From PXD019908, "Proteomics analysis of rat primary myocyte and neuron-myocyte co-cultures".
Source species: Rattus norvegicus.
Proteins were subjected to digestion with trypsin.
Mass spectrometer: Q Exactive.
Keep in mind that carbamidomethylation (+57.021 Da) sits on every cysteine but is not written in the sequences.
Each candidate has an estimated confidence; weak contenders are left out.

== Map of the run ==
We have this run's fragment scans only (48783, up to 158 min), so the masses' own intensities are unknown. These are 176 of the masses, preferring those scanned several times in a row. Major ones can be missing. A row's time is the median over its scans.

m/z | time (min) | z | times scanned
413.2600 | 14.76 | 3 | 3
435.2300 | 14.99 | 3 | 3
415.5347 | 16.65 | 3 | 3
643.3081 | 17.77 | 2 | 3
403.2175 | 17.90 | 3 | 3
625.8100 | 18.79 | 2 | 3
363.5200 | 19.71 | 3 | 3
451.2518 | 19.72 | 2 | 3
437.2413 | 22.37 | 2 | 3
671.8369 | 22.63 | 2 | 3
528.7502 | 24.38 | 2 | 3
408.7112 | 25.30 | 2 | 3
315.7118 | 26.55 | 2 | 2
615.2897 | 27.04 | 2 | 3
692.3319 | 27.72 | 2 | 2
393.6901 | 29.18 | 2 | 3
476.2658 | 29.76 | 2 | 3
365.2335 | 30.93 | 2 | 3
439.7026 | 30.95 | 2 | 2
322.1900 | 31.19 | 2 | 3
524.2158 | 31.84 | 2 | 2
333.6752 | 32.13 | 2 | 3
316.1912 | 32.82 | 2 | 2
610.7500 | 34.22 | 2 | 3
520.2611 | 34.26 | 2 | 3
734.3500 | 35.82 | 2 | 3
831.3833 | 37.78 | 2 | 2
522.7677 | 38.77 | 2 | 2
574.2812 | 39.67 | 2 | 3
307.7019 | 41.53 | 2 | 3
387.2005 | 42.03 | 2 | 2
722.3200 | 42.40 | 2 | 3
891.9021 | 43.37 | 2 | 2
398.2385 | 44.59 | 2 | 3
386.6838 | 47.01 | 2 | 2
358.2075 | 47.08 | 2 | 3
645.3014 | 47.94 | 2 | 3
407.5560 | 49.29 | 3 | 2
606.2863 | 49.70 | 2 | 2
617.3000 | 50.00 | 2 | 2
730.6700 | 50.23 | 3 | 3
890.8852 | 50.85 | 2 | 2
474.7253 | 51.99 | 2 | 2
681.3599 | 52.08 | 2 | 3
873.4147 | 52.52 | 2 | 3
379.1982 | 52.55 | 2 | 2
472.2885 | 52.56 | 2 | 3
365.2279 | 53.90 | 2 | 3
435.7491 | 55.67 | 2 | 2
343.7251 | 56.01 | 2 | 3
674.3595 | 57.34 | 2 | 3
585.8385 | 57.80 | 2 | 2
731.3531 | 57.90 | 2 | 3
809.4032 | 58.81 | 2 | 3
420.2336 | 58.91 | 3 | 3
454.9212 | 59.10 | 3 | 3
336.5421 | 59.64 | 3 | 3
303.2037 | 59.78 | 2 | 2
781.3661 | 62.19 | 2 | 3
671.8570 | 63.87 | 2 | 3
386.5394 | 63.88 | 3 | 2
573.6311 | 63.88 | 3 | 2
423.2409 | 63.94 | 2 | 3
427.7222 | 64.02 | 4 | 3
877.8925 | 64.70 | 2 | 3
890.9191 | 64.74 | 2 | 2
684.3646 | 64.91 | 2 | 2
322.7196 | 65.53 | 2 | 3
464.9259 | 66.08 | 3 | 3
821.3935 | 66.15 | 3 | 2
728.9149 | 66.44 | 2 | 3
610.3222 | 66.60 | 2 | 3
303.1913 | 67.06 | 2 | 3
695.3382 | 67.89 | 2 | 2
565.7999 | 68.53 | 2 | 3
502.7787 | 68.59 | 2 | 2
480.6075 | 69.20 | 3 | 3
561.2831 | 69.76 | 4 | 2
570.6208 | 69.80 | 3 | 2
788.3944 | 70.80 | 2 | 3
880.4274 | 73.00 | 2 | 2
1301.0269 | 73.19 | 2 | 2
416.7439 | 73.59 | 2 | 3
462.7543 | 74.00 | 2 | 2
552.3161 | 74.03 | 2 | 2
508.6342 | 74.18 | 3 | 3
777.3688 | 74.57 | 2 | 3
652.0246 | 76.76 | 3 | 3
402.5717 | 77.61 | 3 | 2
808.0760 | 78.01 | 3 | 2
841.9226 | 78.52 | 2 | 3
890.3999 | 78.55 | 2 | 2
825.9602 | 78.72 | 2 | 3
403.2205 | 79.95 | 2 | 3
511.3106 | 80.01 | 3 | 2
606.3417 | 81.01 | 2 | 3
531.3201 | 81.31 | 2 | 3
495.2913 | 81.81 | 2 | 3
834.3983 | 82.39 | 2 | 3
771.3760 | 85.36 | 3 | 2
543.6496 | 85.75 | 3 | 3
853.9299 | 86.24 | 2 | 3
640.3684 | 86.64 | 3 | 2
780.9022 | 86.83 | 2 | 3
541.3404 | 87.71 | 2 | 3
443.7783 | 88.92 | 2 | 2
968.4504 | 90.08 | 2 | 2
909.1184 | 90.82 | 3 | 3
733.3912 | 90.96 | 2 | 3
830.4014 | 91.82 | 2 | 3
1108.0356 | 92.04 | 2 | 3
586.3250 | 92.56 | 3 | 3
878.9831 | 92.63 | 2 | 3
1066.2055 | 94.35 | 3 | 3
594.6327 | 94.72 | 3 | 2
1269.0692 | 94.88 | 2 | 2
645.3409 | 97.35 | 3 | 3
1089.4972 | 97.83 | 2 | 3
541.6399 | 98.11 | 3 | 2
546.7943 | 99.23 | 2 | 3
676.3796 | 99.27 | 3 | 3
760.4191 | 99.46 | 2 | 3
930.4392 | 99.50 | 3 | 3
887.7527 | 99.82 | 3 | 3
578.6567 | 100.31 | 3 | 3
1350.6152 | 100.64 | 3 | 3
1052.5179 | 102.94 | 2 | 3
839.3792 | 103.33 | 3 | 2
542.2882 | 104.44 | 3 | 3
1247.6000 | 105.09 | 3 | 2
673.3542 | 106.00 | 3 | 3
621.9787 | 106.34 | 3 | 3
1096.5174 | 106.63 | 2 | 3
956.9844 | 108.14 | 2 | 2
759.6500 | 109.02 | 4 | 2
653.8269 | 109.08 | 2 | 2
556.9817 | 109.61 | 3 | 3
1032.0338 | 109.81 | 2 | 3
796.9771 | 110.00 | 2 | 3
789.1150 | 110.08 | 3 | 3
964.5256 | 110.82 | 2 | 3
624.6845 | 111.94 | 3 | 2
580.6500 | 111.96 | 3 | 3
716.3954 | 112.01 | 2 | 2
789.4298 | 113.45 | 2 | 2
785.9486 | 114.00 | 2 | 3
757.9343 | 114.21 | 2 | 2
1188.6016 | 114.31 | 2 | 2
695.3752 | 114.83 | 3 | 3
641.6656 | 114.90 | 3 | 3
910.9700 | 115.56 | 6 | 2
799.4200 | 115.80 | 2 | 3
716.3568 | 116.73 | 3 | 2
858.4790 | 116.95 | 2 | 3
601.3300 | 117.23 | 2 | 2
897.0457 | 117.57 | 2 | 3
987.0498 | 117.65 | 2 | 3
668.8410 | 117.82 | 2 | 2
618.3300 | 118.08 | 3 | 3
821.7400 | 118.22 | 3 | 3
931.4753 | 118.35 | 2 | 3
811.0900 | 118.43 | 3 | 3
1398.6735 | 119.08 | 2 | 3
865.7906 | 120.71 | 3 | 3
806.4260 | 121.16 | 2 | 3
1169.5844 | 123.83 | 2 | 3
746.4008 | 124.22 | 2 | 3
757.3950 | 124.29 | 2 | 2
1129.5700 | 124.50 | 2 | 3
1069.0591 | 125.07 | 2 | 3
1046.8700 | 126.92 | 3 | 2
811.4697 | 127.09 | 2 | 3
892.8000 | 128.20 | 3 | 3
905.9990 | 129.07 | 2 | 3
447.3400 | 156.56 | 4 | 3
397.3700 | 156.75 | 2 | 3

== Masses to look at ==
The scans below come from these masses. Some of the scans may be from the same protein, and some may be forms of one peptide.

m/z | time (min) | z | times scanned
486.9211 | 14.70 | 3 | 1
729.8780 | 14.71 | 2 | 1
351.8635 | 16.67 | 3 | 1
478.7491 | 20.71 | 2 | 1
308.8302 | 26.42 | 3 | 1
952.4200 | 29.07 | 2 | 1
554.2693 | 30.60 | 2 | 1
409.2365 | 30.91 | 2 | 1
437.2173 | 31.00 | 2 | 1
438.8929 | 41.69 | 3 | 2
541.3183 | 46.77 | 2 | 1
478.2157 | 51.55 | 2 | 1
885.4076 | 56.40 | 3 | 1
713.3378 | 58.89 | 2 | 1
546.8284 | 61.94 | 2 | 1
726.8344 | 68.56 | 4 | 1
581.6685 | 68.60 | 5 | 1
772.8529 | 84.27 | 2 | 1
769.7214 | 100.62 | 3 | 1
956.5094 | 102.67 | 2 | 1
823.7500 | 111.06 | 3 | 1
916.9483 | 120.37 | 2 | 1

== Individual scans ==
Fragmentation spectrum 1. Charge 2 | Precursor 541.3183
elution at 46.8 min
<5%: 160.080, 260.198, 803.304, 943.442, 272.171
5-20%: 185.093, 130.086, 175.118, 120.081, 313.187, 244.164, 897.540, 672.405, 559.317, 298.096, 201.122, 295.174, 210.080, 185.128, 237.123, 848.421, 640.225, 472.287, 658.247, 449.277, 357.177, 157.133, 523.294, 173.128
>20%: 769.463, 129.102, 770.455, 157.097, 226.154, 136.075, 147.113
Peak assignments: y(1) (175.12) | y(4) (472.29) | y(5) (559.32) | y(6) (672.41) | y(7) (769.46) | y(8) (897.54) | y(8)^2+ (449.28) | b(2) (185.09) | b(3) (313.19) | b(3)-H2O (295.17) | a(2) (157.10) | internal-LS-CO (173.13) | internal-LS (201.12) | internal-PK (226.15)
Suggested sequence: SPKPLSPSLR (confidence 0.99)

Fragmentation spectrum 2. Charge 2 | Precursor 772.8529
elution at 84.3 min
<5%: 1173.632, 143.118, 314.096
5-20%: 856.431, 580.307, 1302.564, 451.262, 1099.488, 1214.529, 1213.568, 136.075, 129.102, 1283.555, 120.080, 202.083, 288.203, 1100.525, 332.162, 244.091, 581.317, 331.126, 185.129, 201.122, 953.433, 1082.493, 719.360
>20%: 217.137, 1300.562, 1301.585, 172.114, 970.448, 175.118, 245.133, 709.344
Peak assignments: y(1) (175.12) | y(2) (288.20) | y(3) (451.26) | y(4) (580.31) | y(5) (709.34) | y(6) (856.43) | y(7) (970.45) | y(8) (1099.49) | y(9) (1213.57) | y(10) (1300.56) | b(2) (245.13) | b(3) (332.16) | y(7)-NH3 (953.43) | y(8)-NH3 (1082.49) | y(10)-NH3 (1283.56) | a(2) (217.14) | internal-LS (201.12) | internal-SN (202.08) | internal-NE (244.09) | immonium F (120.08) | immonium Y (136.08)
Suggested sequence: MLSNENFEEYLR (confidence 0.99)

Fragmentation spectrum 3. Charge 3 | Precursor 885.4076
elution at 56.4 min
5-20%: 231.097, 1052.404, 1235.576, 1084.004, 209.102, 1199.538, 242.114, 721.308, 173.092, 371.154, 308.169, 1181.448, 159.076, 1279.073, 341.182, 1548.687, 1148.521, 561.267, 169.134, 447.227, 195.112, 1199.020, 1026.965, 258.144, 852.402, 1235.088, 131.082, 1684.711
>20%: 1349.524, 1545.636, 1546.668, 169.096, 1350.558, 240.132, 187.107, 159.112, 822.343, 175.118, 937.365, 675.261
Peak assignments: y(1) (175.12) | y(4) (447.23) | y(5) (561.27) | y(6) (721.31) | y(7) (822.34) | y(8) (937.37) | y(9) (1052.40) | y(10) (1181.45) | y(12) (1349.52) | y(12)^2+ (675.26) | y(14) (1545.64) | y(19)^2+ (1026.97) | y(20)^2+ (1084.00) | y(21)^2+ (1148.52) | y(22)^2+ (1199.02) | b(2) (187.11) | b(3) (258.14) | b(2)-H2O (169.10) | b(3)-H2O (240.13) | b(4)-H2O (341.18) | a(2) (159.11) | internal-SA-CO (131.08) | internal-SA (159.08) | internal-AT (173.09) | internal-AH (209.10) | internal-TE (231.10) | internal-VAH (308.17)
Suggested sequence: VSATENSLVAHPVPAEDDTCNSQGR (confidence 0.99)

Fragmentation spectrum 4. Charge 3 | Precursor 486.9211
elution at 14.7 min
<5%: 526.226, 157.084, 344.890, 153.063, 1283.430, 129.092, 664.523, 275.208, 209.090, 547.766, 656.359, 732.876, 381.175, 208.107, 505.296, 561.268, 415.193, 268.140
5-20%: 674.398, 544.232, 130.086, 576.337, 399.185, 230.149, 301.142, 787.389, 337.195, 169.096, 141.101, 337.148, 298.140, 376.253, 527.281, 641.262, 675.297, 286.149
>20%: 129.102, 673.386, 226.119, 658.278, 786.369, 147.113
Peak assignments: y(1) (147.11) | y(2) (275.21) | y(3) (376.25) | y(4) (505.30) | y(5) (576.34) | y(6) (673.39) | y(6)^2+ (337.20) | b(2) (286.15) | b(3) (415.19) | b(4) (544.23) | b(5) (658.28) | b(6) (786.37) | y(1)-H2O (129.10) | y(1)-NH3 (130.09) | y(6)-NH3 (656.36) | b(2)-H2O (268.14) | b(4)-H2O (526.23) | b(5)-NH3 (641.26) | internal-PA-CO (141.10) | internal-PA (169.10) | internal-TK (230.15) | internal-PAE (298.14) | internal-PAET (399.19) | internal-PAETK (527.28)
Suggested sequence: EREENKPAETKK (confidence 0.99)

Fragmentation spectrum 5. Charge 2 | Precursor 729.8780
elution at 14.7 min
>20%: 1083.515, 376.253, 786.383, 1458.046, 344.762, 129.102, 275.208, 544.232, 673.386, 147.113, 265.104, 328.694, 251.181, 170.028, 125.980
Same neutral mass as scan 4, in a different charge state and at about the same time. The peaks in common include that scan's b(4), b(6), y(1), y(2), y(3) and y(6).
Peak assignments: y(1) (147.11) | y(2) (275.21) | y(3) (376.25) | y(6) (673.39) | b(4) (544.23) | b(6) (786.38) | b(9) (1083.52) | y(1)-H2O (129.10)
Suggested sequence: EREENKPAETKK (confidence 0.90)

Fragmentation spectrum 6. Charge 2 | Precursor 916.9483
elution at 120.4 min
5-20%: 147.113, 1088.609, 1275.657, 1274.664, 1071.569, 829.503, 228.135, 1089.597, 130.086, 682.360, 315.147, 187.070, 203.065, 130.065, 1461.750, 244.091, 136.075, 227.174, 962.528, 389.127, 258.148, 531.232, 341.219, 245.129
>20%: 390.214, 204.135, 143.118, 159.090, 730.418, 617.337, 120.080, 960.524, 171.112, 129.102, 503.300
Peak assignments: y(1) (147.11) | y(2) (204.14) | y(3) (390.21) | y(4) (503.30) | y(5) (617.34) | y(6) (730.42) | y(7) (829.50) | y(8) (960.52) | y(9) (1088.61) | y(10) (1274.66) | b(2) (171.11) | b(3) (258.15) | y(1)-H2O (129.10) | y(1)-NH3 (130.09) | y(9)-NH3 (1071.57) | a(2) (143.12) | internal-GE (187.07) | internal-SD (203.07) | internal-LN (228.14) | internal-WQ (315.15) | internal-LNI (341.22) | immonium W (159.09) | y(10) isotope (1275.66)
Suggested sequence: GLSDGEWQMVLNIWGK (confidence 0.99)

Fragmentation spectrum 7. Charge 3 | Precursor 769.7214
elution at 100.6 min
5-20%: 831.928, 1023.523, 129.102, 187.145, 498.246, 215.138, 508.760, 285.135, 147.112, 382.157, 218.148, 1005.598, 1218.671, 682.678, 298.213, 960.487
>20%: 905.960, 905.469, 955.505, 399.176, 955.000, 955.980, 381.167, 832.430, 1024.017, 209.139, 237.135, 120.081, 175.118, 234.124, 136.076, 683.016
Peak assignments: y(1) (175.12) | y(9)^2+ (508.76) | y(14)^2+ (831.93) | y(15)^2+ (905.47) | y(16)^2+ (955.00) | y(17)^2+ (1023.52) | b(3) (399.18) | b(4) (498.25) | b(3)-H2O (381.17) | b(3)-NH3 (382.16) | a(2) (234.12) | internal-HV-CO (209.14) | internal-HV (237.14) | internal-FH (285.14) | immonium F (120.08) | immonium Y (136.08) | y(14)^2+ isotope (832.43) | y(16)^2+ isotope (955.51) | y(17)^2+ isotope (1024.02)
Suggested sequence: NFHVFYQLLEGGEEEALRR (confidence 0.90)

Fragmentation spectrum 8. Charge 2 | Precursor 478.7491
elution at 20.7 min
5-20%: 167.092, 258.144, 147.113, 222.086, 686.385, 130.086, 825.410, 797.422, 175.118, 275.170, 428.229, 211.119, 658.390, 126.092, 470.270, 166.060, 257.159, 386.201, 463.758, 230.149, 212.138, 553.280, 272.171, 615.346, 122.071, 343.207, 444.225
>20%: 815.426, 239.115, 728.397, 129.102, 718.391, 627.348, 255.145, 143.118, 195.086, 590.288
Peak assignments: y(1) (147.11) | y(2) (275.17) | y(4) (590.29) | y(5) (718.39) | y(6)^2+ (428.23) | b(2) (239.12) | b(4) (553.28) | y(1)-H2O (129.10) | y(1)-NH3 (130.09) | y(2)-H2O (257.16) | y(2)-NH3 (258.14) | y(3)-H2O (386.20) | a(2) (211.12) | internal-KWE (444.23)
Suggested sequence: THKWEQK (confidence 0.99)

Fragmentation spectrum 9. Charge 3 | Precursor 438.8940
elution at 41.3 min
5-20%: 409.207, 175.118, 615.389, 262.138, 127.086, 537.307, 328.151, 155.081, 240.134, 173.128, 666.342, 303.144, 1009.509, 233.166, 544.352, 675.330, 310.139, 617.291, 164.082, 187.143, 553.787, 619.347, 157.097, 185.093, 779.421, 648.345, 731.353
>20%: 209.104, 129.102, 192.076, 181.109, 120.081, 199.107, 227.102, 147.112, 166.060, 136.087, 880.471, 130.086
Peak assignments: y(1) (147.11) | y(2) (262.14) | y(3) (409.21) | y(4) (537.31) | y(5) (666.34) | y(6) (779.42) | y(7) (880.47) | y(8) (1009.51) | y(9)^2+ (553.79) | b(2) (209.10) | y(1)-H2O (129.10) | y(1)-NH3 (130.09) | a(2) (181.11) | internal-PE-CO (199.11) | internal-PE (227.10) | internal-PET-H2O (310.14) | internal-PET (328.15) | immonium F (120.08)
Suggested sequence: AHPETLEKFDK (confidence 0.99)

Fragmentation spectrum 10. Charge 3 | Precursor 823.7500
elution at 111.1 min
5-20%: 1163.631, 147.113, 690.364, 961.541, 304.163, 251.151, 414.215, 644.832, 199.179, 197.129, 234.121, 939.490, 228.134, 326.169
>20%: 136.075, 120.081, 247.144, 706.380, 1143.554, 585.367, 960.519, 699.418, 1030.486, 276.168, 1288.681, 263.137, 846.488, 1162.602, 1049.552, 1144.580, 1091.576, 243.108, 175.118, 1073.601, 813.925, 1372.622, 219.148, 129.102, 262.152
Peak assignments: y(1) (175.12) | y(2) (262.15) | y(5) (585.37) | y(6) (699.42) | y(7) (846.49) | y(8) (960.52) | y(9) (1091.58) | y(10) (1162.60) | b(9) (1030.49) | b(10) (1143.55) | y(10)-H2O (1144.58) | immonium F (120.08) | immonium Y (136.08)
Suggested sequence: KGWEVVESDLYAMNFNPLISR selected as M+1 (confidence 0.99)

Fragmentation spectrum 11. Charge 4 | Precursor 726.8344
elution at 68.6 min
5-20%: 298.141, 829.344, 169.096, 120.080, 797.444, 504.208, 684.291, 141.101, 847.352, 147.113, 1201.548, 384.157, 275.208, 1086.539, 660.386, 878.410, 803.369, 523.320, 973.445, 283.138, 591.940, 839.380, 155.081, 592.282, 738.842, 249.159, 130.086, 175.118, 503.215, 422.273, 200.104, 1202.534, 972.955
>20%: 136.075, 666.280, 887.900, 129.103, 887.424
Peak assignments: y(1) (147.11) | y(2) (275.21) | y(3) (422.27) | y(4) (523.32) | y(5) (660.39) | y(6) (797.44) | y(9) (1086.54) | y(10) (1201.55) | y(12)^2+ (738.84) | y(13)^2+ (803.37) | y(15)^2+ (887.42) | y(15)^3+ (591.94) | y(17)^2+ (972.96) | b(2) (200.10) | b(6) (684.29) | b(7) (847.35) | y(1)-H2O (129.10) | y(1)-NH3 (130.09) | y(10)-H2O^2+ (592.28) | y(15)-H2O^2+ (878.41) | b(3)-H2O (283.14) | b(5)-NH3 (504.21) | b(6)-H2O (666.28) | b(7)-H2O (829.34) | internal-PA-CO (141.10) | internal-PA (169.10) | internal-PAE (298.14) | internal-YGY (384.16) | immonium F (120.08) | immonium Y (136.08)
Suggested sequence: QATYGYYLGNPAEFQDSSDHHTFKK (confidence 0.99)

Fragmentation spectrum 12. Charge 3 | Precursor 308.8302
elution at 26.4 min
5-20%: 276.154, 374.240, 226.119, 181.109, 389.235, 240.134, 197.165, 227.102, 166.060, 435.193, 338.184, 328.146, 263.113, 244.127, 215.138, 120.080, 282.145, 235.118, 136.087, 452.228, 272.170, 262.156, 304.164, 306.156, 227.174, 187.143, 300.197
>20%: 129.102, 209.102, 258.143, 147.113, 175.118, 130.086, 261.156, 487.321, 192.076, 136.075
Against scan 9, the neutral mass is about 390.19 Da lighter. Shared peaks include scan 9's b(2) and y(1). Moved by the same mass: scan 9's y(5) to 276.15 (y(2) here), y(6) to 389.24 (y(3) here).
Peak assignments: y(1) (147.11) | y(2) (276.15) | y(3) (389.24) | b(2) (209.10) | b(3) (306.16) | b(4) (435.19) | y(1)-H2O (129.10) | y(1)-NH3 (130.09) | y(2)-H2O (258.14) | a(2) (181.11) | internal-PET (328.15)
Suggested sequence: AHPETLEK (confidence 0.99)

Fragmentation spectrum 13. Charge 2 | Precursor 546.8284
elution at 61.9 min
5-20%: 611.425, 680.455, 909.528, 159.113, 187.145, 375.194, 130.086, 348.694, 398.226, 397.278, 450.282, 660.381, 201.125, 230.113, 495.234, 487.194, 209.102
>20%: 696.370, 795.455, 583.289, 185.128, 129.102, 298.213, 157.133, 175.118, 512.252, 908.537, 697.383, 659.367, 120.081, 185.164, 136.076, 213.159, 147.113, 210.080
Peak assignments: y(1) (175.12) | y(3) (375.19) | y(4) (512.25) | y(5) (583.29) | y(6) (696.37) | y(6)^2+ (348.69) | y(7) (795.46) | y(7)^2+ (398.23) | y(8) (908.54) | b(2) (185.13) | b(3) (298.21) | b(4) (397.28) | y(4)-NH3 (495.23) | a(2) (157.13) | internal-IV-CO (185.16) | internal-AH (209.10) | internal-IV (213.16)
Suggested sequence: ALIVLAHAER (confidence 0.99)

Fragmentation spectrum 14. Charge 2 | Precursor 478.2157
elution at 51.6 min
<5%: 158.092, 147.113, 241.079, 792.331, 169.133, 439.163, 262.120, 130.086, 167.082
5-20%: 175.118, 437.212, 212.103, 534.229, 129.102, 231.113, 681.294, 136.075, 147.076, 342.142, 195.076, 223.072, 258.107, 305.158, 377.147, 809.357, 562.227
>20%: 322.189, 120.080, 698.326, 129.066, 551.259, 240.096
Peak assignments: y(1) (175.12) | y(2) (322.19) | y(3) (437.21) | y(4) (551.26) | y(5) (698.33) | b(2) (258.11) | y(1)-NH3 (158.09) | y(2)-NH3 (305.16) | y(4)-NH3 (534.23) | y(5)-NH3 (681.29) | y(6)-NH3 (809.36) | b(2)-H2O (240.10) | b(2)-NH3 (241.08) | internal-FN (262.12) | internal-FND (377.15) | immonium F (120.08)
Suggested sequence: EQFNDFR (confidence 0.99)

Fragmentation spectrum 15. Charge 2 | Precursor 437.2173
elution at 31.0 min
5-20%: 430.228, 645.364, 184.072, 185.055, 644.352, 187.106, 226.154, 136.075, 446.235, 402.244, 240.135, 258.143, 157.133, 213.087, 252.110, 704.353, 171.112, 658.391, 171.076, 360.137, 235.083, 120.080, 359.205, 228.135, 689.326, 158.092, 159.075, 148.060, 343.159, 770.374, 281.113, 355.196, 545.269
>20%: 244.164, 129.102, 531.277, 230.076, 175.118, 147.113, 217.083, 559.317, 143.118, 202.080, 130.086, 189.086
Peak assignments: y(1) (147.11) | y(2) (244.16) | y(4) (430.23) | y(5) (531.28) | y(6) (644.35) | b(2) (230.08) | b(3) (343.16) | y(1)-H2O (129.10) | y(1)-NH3 (130.09) | y(2)-H2O (226.15) | y(3)-H2O (355.20) | a(2) (202.08)
Suggested sequence: NDITGEPK (confidence 0.99)

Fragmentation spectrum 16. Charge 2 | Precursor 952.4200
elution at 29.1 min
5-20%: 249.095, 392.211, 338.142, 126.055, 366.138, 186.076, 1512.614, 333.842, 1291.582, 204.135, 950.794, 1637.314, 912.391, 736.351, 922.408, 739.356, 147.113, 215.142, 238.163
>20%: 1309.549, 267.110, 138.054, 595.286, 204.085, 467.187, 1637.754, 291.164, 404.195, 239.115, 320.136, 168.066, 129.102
Peak assignments: y(1) (147.11) | y(2) (204.14) | y(3) (291.16) | y(4) (392.21) | y(7) (736.35) | y(12) (1309.55) | y(15) (1637.75) | b(2) (267.11) | b(3) (338.14) | b(4) (467.19) | b(5) (595.29) | b(13) (1512.61) | y(1)-H2O (129.10) | b(2)-H2O (249.10) | b(3)-H2O (320.14) | a(2) (239.12)
Suggested sequence: HEAEKPEMSENTETSGK (confidence 0.99)

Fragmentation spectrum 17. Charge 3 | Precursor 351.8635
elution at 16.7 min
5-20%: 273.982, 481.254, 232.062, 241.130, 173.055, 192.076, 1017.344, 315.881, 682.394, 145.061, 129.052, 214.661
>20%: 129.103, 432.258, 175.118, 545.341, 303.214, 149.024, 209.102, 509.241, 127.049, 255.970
Peak assignments: y(1) (175.12) | y(2) (303.21) | y(3) (432.26) | y(4) (545.34) | y(5) (682.39) | b(2) (173.06) | b(5) (509.24) | a(2) (145.06) | internal-AH (209.10)
Suggested sequence: GDKAHIEKR (confidence 0.99)

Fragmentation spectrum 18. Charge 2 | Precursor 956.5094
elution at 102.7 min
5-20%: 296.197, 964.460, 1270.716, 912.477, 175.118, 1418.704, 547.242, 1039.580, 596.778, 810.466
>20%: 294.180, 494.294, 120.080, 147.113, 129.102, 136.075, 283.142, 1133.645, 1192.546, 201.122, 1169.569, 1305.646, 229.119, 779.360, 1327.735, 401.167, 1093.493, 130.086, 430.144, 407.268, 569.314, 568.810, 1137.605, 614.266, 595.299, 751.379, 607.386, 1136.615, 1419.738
Peak assignments: y(1) (147.11) | y(2) (294.18) | y(3) (407.27) | y(4) (494.29) | y(5) (607.39) | y(10) (1133.65) | y(11) (1270.72) | y(12) (1327.74) | b(2) (229.12) | b(4) (401.17) | b(8) (779.36) | b(10) (964.46) | b(11) (1093.49) | b(11)^2+ (547.24) | b(12) (1192.55) | b(12)^2+ (596.78) | b(13) (1305.65) | b(14) (1418.70) | y(1)-H2O (129.10) | y(1)-NH3 (130.09) | a(2) (201.12) | immonium F (120.08)
Suggested sequence: VEGDLAGHGQEVLISLFK (confidence 0.99)

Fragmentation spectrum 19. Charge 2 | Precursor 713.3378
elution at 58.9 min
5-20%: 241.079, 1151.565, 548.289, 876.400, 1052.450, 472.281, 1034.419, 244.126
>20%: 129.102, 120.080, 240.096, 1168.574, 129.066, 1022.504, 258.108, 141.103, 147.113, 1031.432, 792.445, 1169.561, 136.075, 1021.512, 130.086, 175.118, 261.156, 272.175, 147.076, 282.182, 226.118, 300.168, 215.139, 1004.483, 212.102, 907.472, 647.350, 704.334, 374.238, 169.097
Relative to scan 14, this peptide measures about 470.24 Da heavier. The peaks in common include that scan's b(2). Moved by the same mass: that scan's y(2) to 792.45 (y(6) here), y(3) to 907.47 (y(7) here), y(4) to 1021.51 (y(8) here), y(5) to 1168.57 (y(9) here).
Peak assignments: y(1) (147.11) | y(2) (261.16) | y(3) (374.24) | y(6) (792.45) | y(7) (907.47) | y(8) (1021.51) | y(9) (1168.57) | b(2) (258.11) | b(8) (1052.45) | y(1)-H2O (129.10) | y(1)-NH3 (130.09) | y(2)-NH3 (244.13) | y(8)-NH3 (1004.48) | y(9)-NH3 (1151.57) | b(2)-H2O (240.10) | b(2)-NH3 (241.08) | b(8)-H2O (1034.42) | precursor-H2O^2+ (704.33) | immonium F (120.08)
Suggested sequence: EQFNDFRDLNK (confidence 0.99)

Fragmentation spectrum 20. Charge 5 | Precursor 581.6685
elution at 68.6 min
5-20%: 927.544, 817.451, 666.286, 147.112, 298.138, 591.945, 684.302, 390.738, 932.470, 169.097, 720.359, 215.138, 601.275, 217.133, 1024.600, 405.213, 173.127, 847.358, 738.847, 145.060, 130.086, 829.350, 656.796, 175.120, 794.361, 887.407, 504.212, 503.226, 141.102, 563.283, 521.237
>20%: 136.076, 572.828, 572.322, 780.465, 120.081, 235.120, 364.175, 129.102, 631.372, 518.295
Same neutral mass as scan 11, in a different charge state and at about the same time. The peaks in common include that scan's b(6), b(7), y(1), y(12)^2+, y(15)^2+ and y(15)^3+.
Peak assignments: y(1) (147.11) | y(10)^2+ (601.28) | y(12)^2+ (738.85) | y(15)^2+ (887.41) | y(15)^3+ (591.95) | b(5) (521.24) | b(6) (684.30) | b(7) (847.36) | y(1)-H2O (129.10) | y(1)-NH3 (130.09) | y(11)-NH3^2+ (656.80) | y(13)-H2O^2+ (794.36) | b(5)-H2O (503.23) | b(5)-NH3 (504.21) | b(6)-H2O (666.29) | b(7)-H2O (829.35) | internal-PAE (298.14) | immonium F (120.08) | immonium Y (136.08)
Suggested sequence: QATYGYYLGNPAEFQDSSDHHTFKK (confidence 0.90)

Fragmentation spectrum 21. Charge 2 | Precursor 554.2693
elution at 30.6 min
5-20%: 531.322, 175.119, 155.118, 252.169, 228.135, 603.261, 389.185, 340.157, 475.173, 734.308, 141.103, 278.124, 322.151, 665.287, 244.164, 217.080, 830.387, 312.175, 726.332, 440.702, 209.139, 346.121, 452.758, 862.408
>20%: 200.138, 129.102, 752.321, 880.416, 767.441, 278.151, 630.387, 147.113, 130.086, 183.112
Peak assignments: y(1) (147.11) | y(2) (278.15) | y(5) (665.29) | y(6) (752.32) | y(7) (880.42) | y(7)^2+ (440.70) | b(2) (228.14) | b(7) (830.39) | y(1)-H2O (129.10) | y(1)-NH3 (130.09) | y(3)-H2O (389.19) | y(6)-H2O (734.31) | y(7)-H2O (862.41) | a(2) (200.14)
Suggested sequence: NLKSEEEMK (confidence 0.99)

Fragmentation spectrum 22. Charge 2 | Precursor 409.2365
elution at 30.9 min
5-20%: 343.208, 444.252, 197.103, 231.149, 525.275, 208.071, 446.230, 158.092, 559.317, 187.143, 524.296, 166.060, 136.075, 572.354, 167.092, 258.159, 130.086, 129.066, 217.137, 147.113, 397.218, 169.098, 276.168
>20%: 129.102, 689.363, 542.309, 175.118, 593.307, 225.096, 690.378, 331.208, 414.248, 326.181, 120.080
Peak assignments: y(1) (175.12) | y(3) (343.21) | y(4) (414.25) | y(5) (542.31) | y(6) (689.36) | b(2) (276.17) | y(1)-NH3 (158.09) | y(3)-NH3 (326.18) | y(4)-NH3 (397.22) | y(5)-NH3 (525.28) | b(2)-H2O (258.16) | internal-AP (169.10) | immonium F (120.08)
Suggested sequence: KFQAPAR (confidence 0.99)

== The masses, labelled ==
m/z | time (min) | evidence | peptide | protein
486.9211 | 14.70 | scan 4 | EREENKPAETKK | Lima1
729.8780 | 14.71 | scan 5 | EREENKPAETKK | Lima1
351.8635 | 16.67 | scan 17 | GDKAHIEKR | Hspd1
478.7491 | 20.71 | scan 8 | THKWEQK | Lima1
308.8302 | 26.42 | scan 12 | AHPETLEK | Mb
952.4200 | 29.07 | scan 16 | HEAEKPEMSENTETSGK | Lima1
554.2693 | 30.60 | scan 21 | NLKSEEEMK | Mb
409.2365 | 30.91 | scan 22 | KFQAPAR | Lima1
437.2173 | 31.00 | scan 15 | NDITGEPK | Nqo1
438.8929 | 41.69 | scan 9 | AHPETLEKFDK | Mb
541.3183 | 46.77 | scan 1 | SPKPLSPSLR | Lima1
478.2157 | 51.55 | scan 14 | EQFNDFR | Rcn1
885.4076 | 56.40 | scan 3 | VSATENSLVAHPVPAEDDTCNSQGR | Lima1
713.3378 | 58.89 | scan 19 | EQFNDFRDLNK | Rcn1
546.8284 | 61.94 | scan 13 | ALIVLAHAER | Nqo1
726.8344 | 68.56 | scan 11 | QATYGYYLGNPAEFQDSSDHHTFKK | Rcn1
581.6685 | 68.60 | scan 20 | QATYGYYLGNPAEFQDSSDHHTFKK | Rcn1
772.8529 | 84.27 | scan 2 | MLSNENFEEYLR | Rbp1
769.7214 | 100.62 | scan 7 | NFHVFYQLLEGGEEEALRR | Myo1c
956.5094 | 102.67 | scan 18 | VEGDLAGHGQEVLISLFK | Mb
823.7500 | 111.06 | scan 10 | KGWEVVESDLYAMNFNPLISR selected as M+1 | Nqo1
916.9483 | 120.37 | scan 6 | GLSDGEWQMVLNIWGK | Mb

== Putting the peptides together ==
- Scans 1, 3, 4, 5, 8, 16 and 22: 6 peptides of LIM domain and actin-binding protein 1 (Lima1, F1LR10). These scans cover residues 170-186, 298-304, 323-347, 379-385, 515-526 and 603-612 of its 755 residues.
- Scans 6, 9, 12, 18 and 21: 5 peptides of Myoglobin (Mb, Q9QZ76). These scans cover residues 2-46 and 49-57 of its 154 residues.
- Scans 10, 13 and 15: 3 peptides of NAD(P)H dehydrogenase [quinone] 1 (Nqo1, P05982). These scans cover residues 6-15 and 33-61 of its 274 residues.
- Scans 11, 14, 19 and 20: 3 peptides of Reticulocalbin-1 (Rcn1, D3ZUB0). These scans cover residues 136-160 and 244-254 of its 325 residues.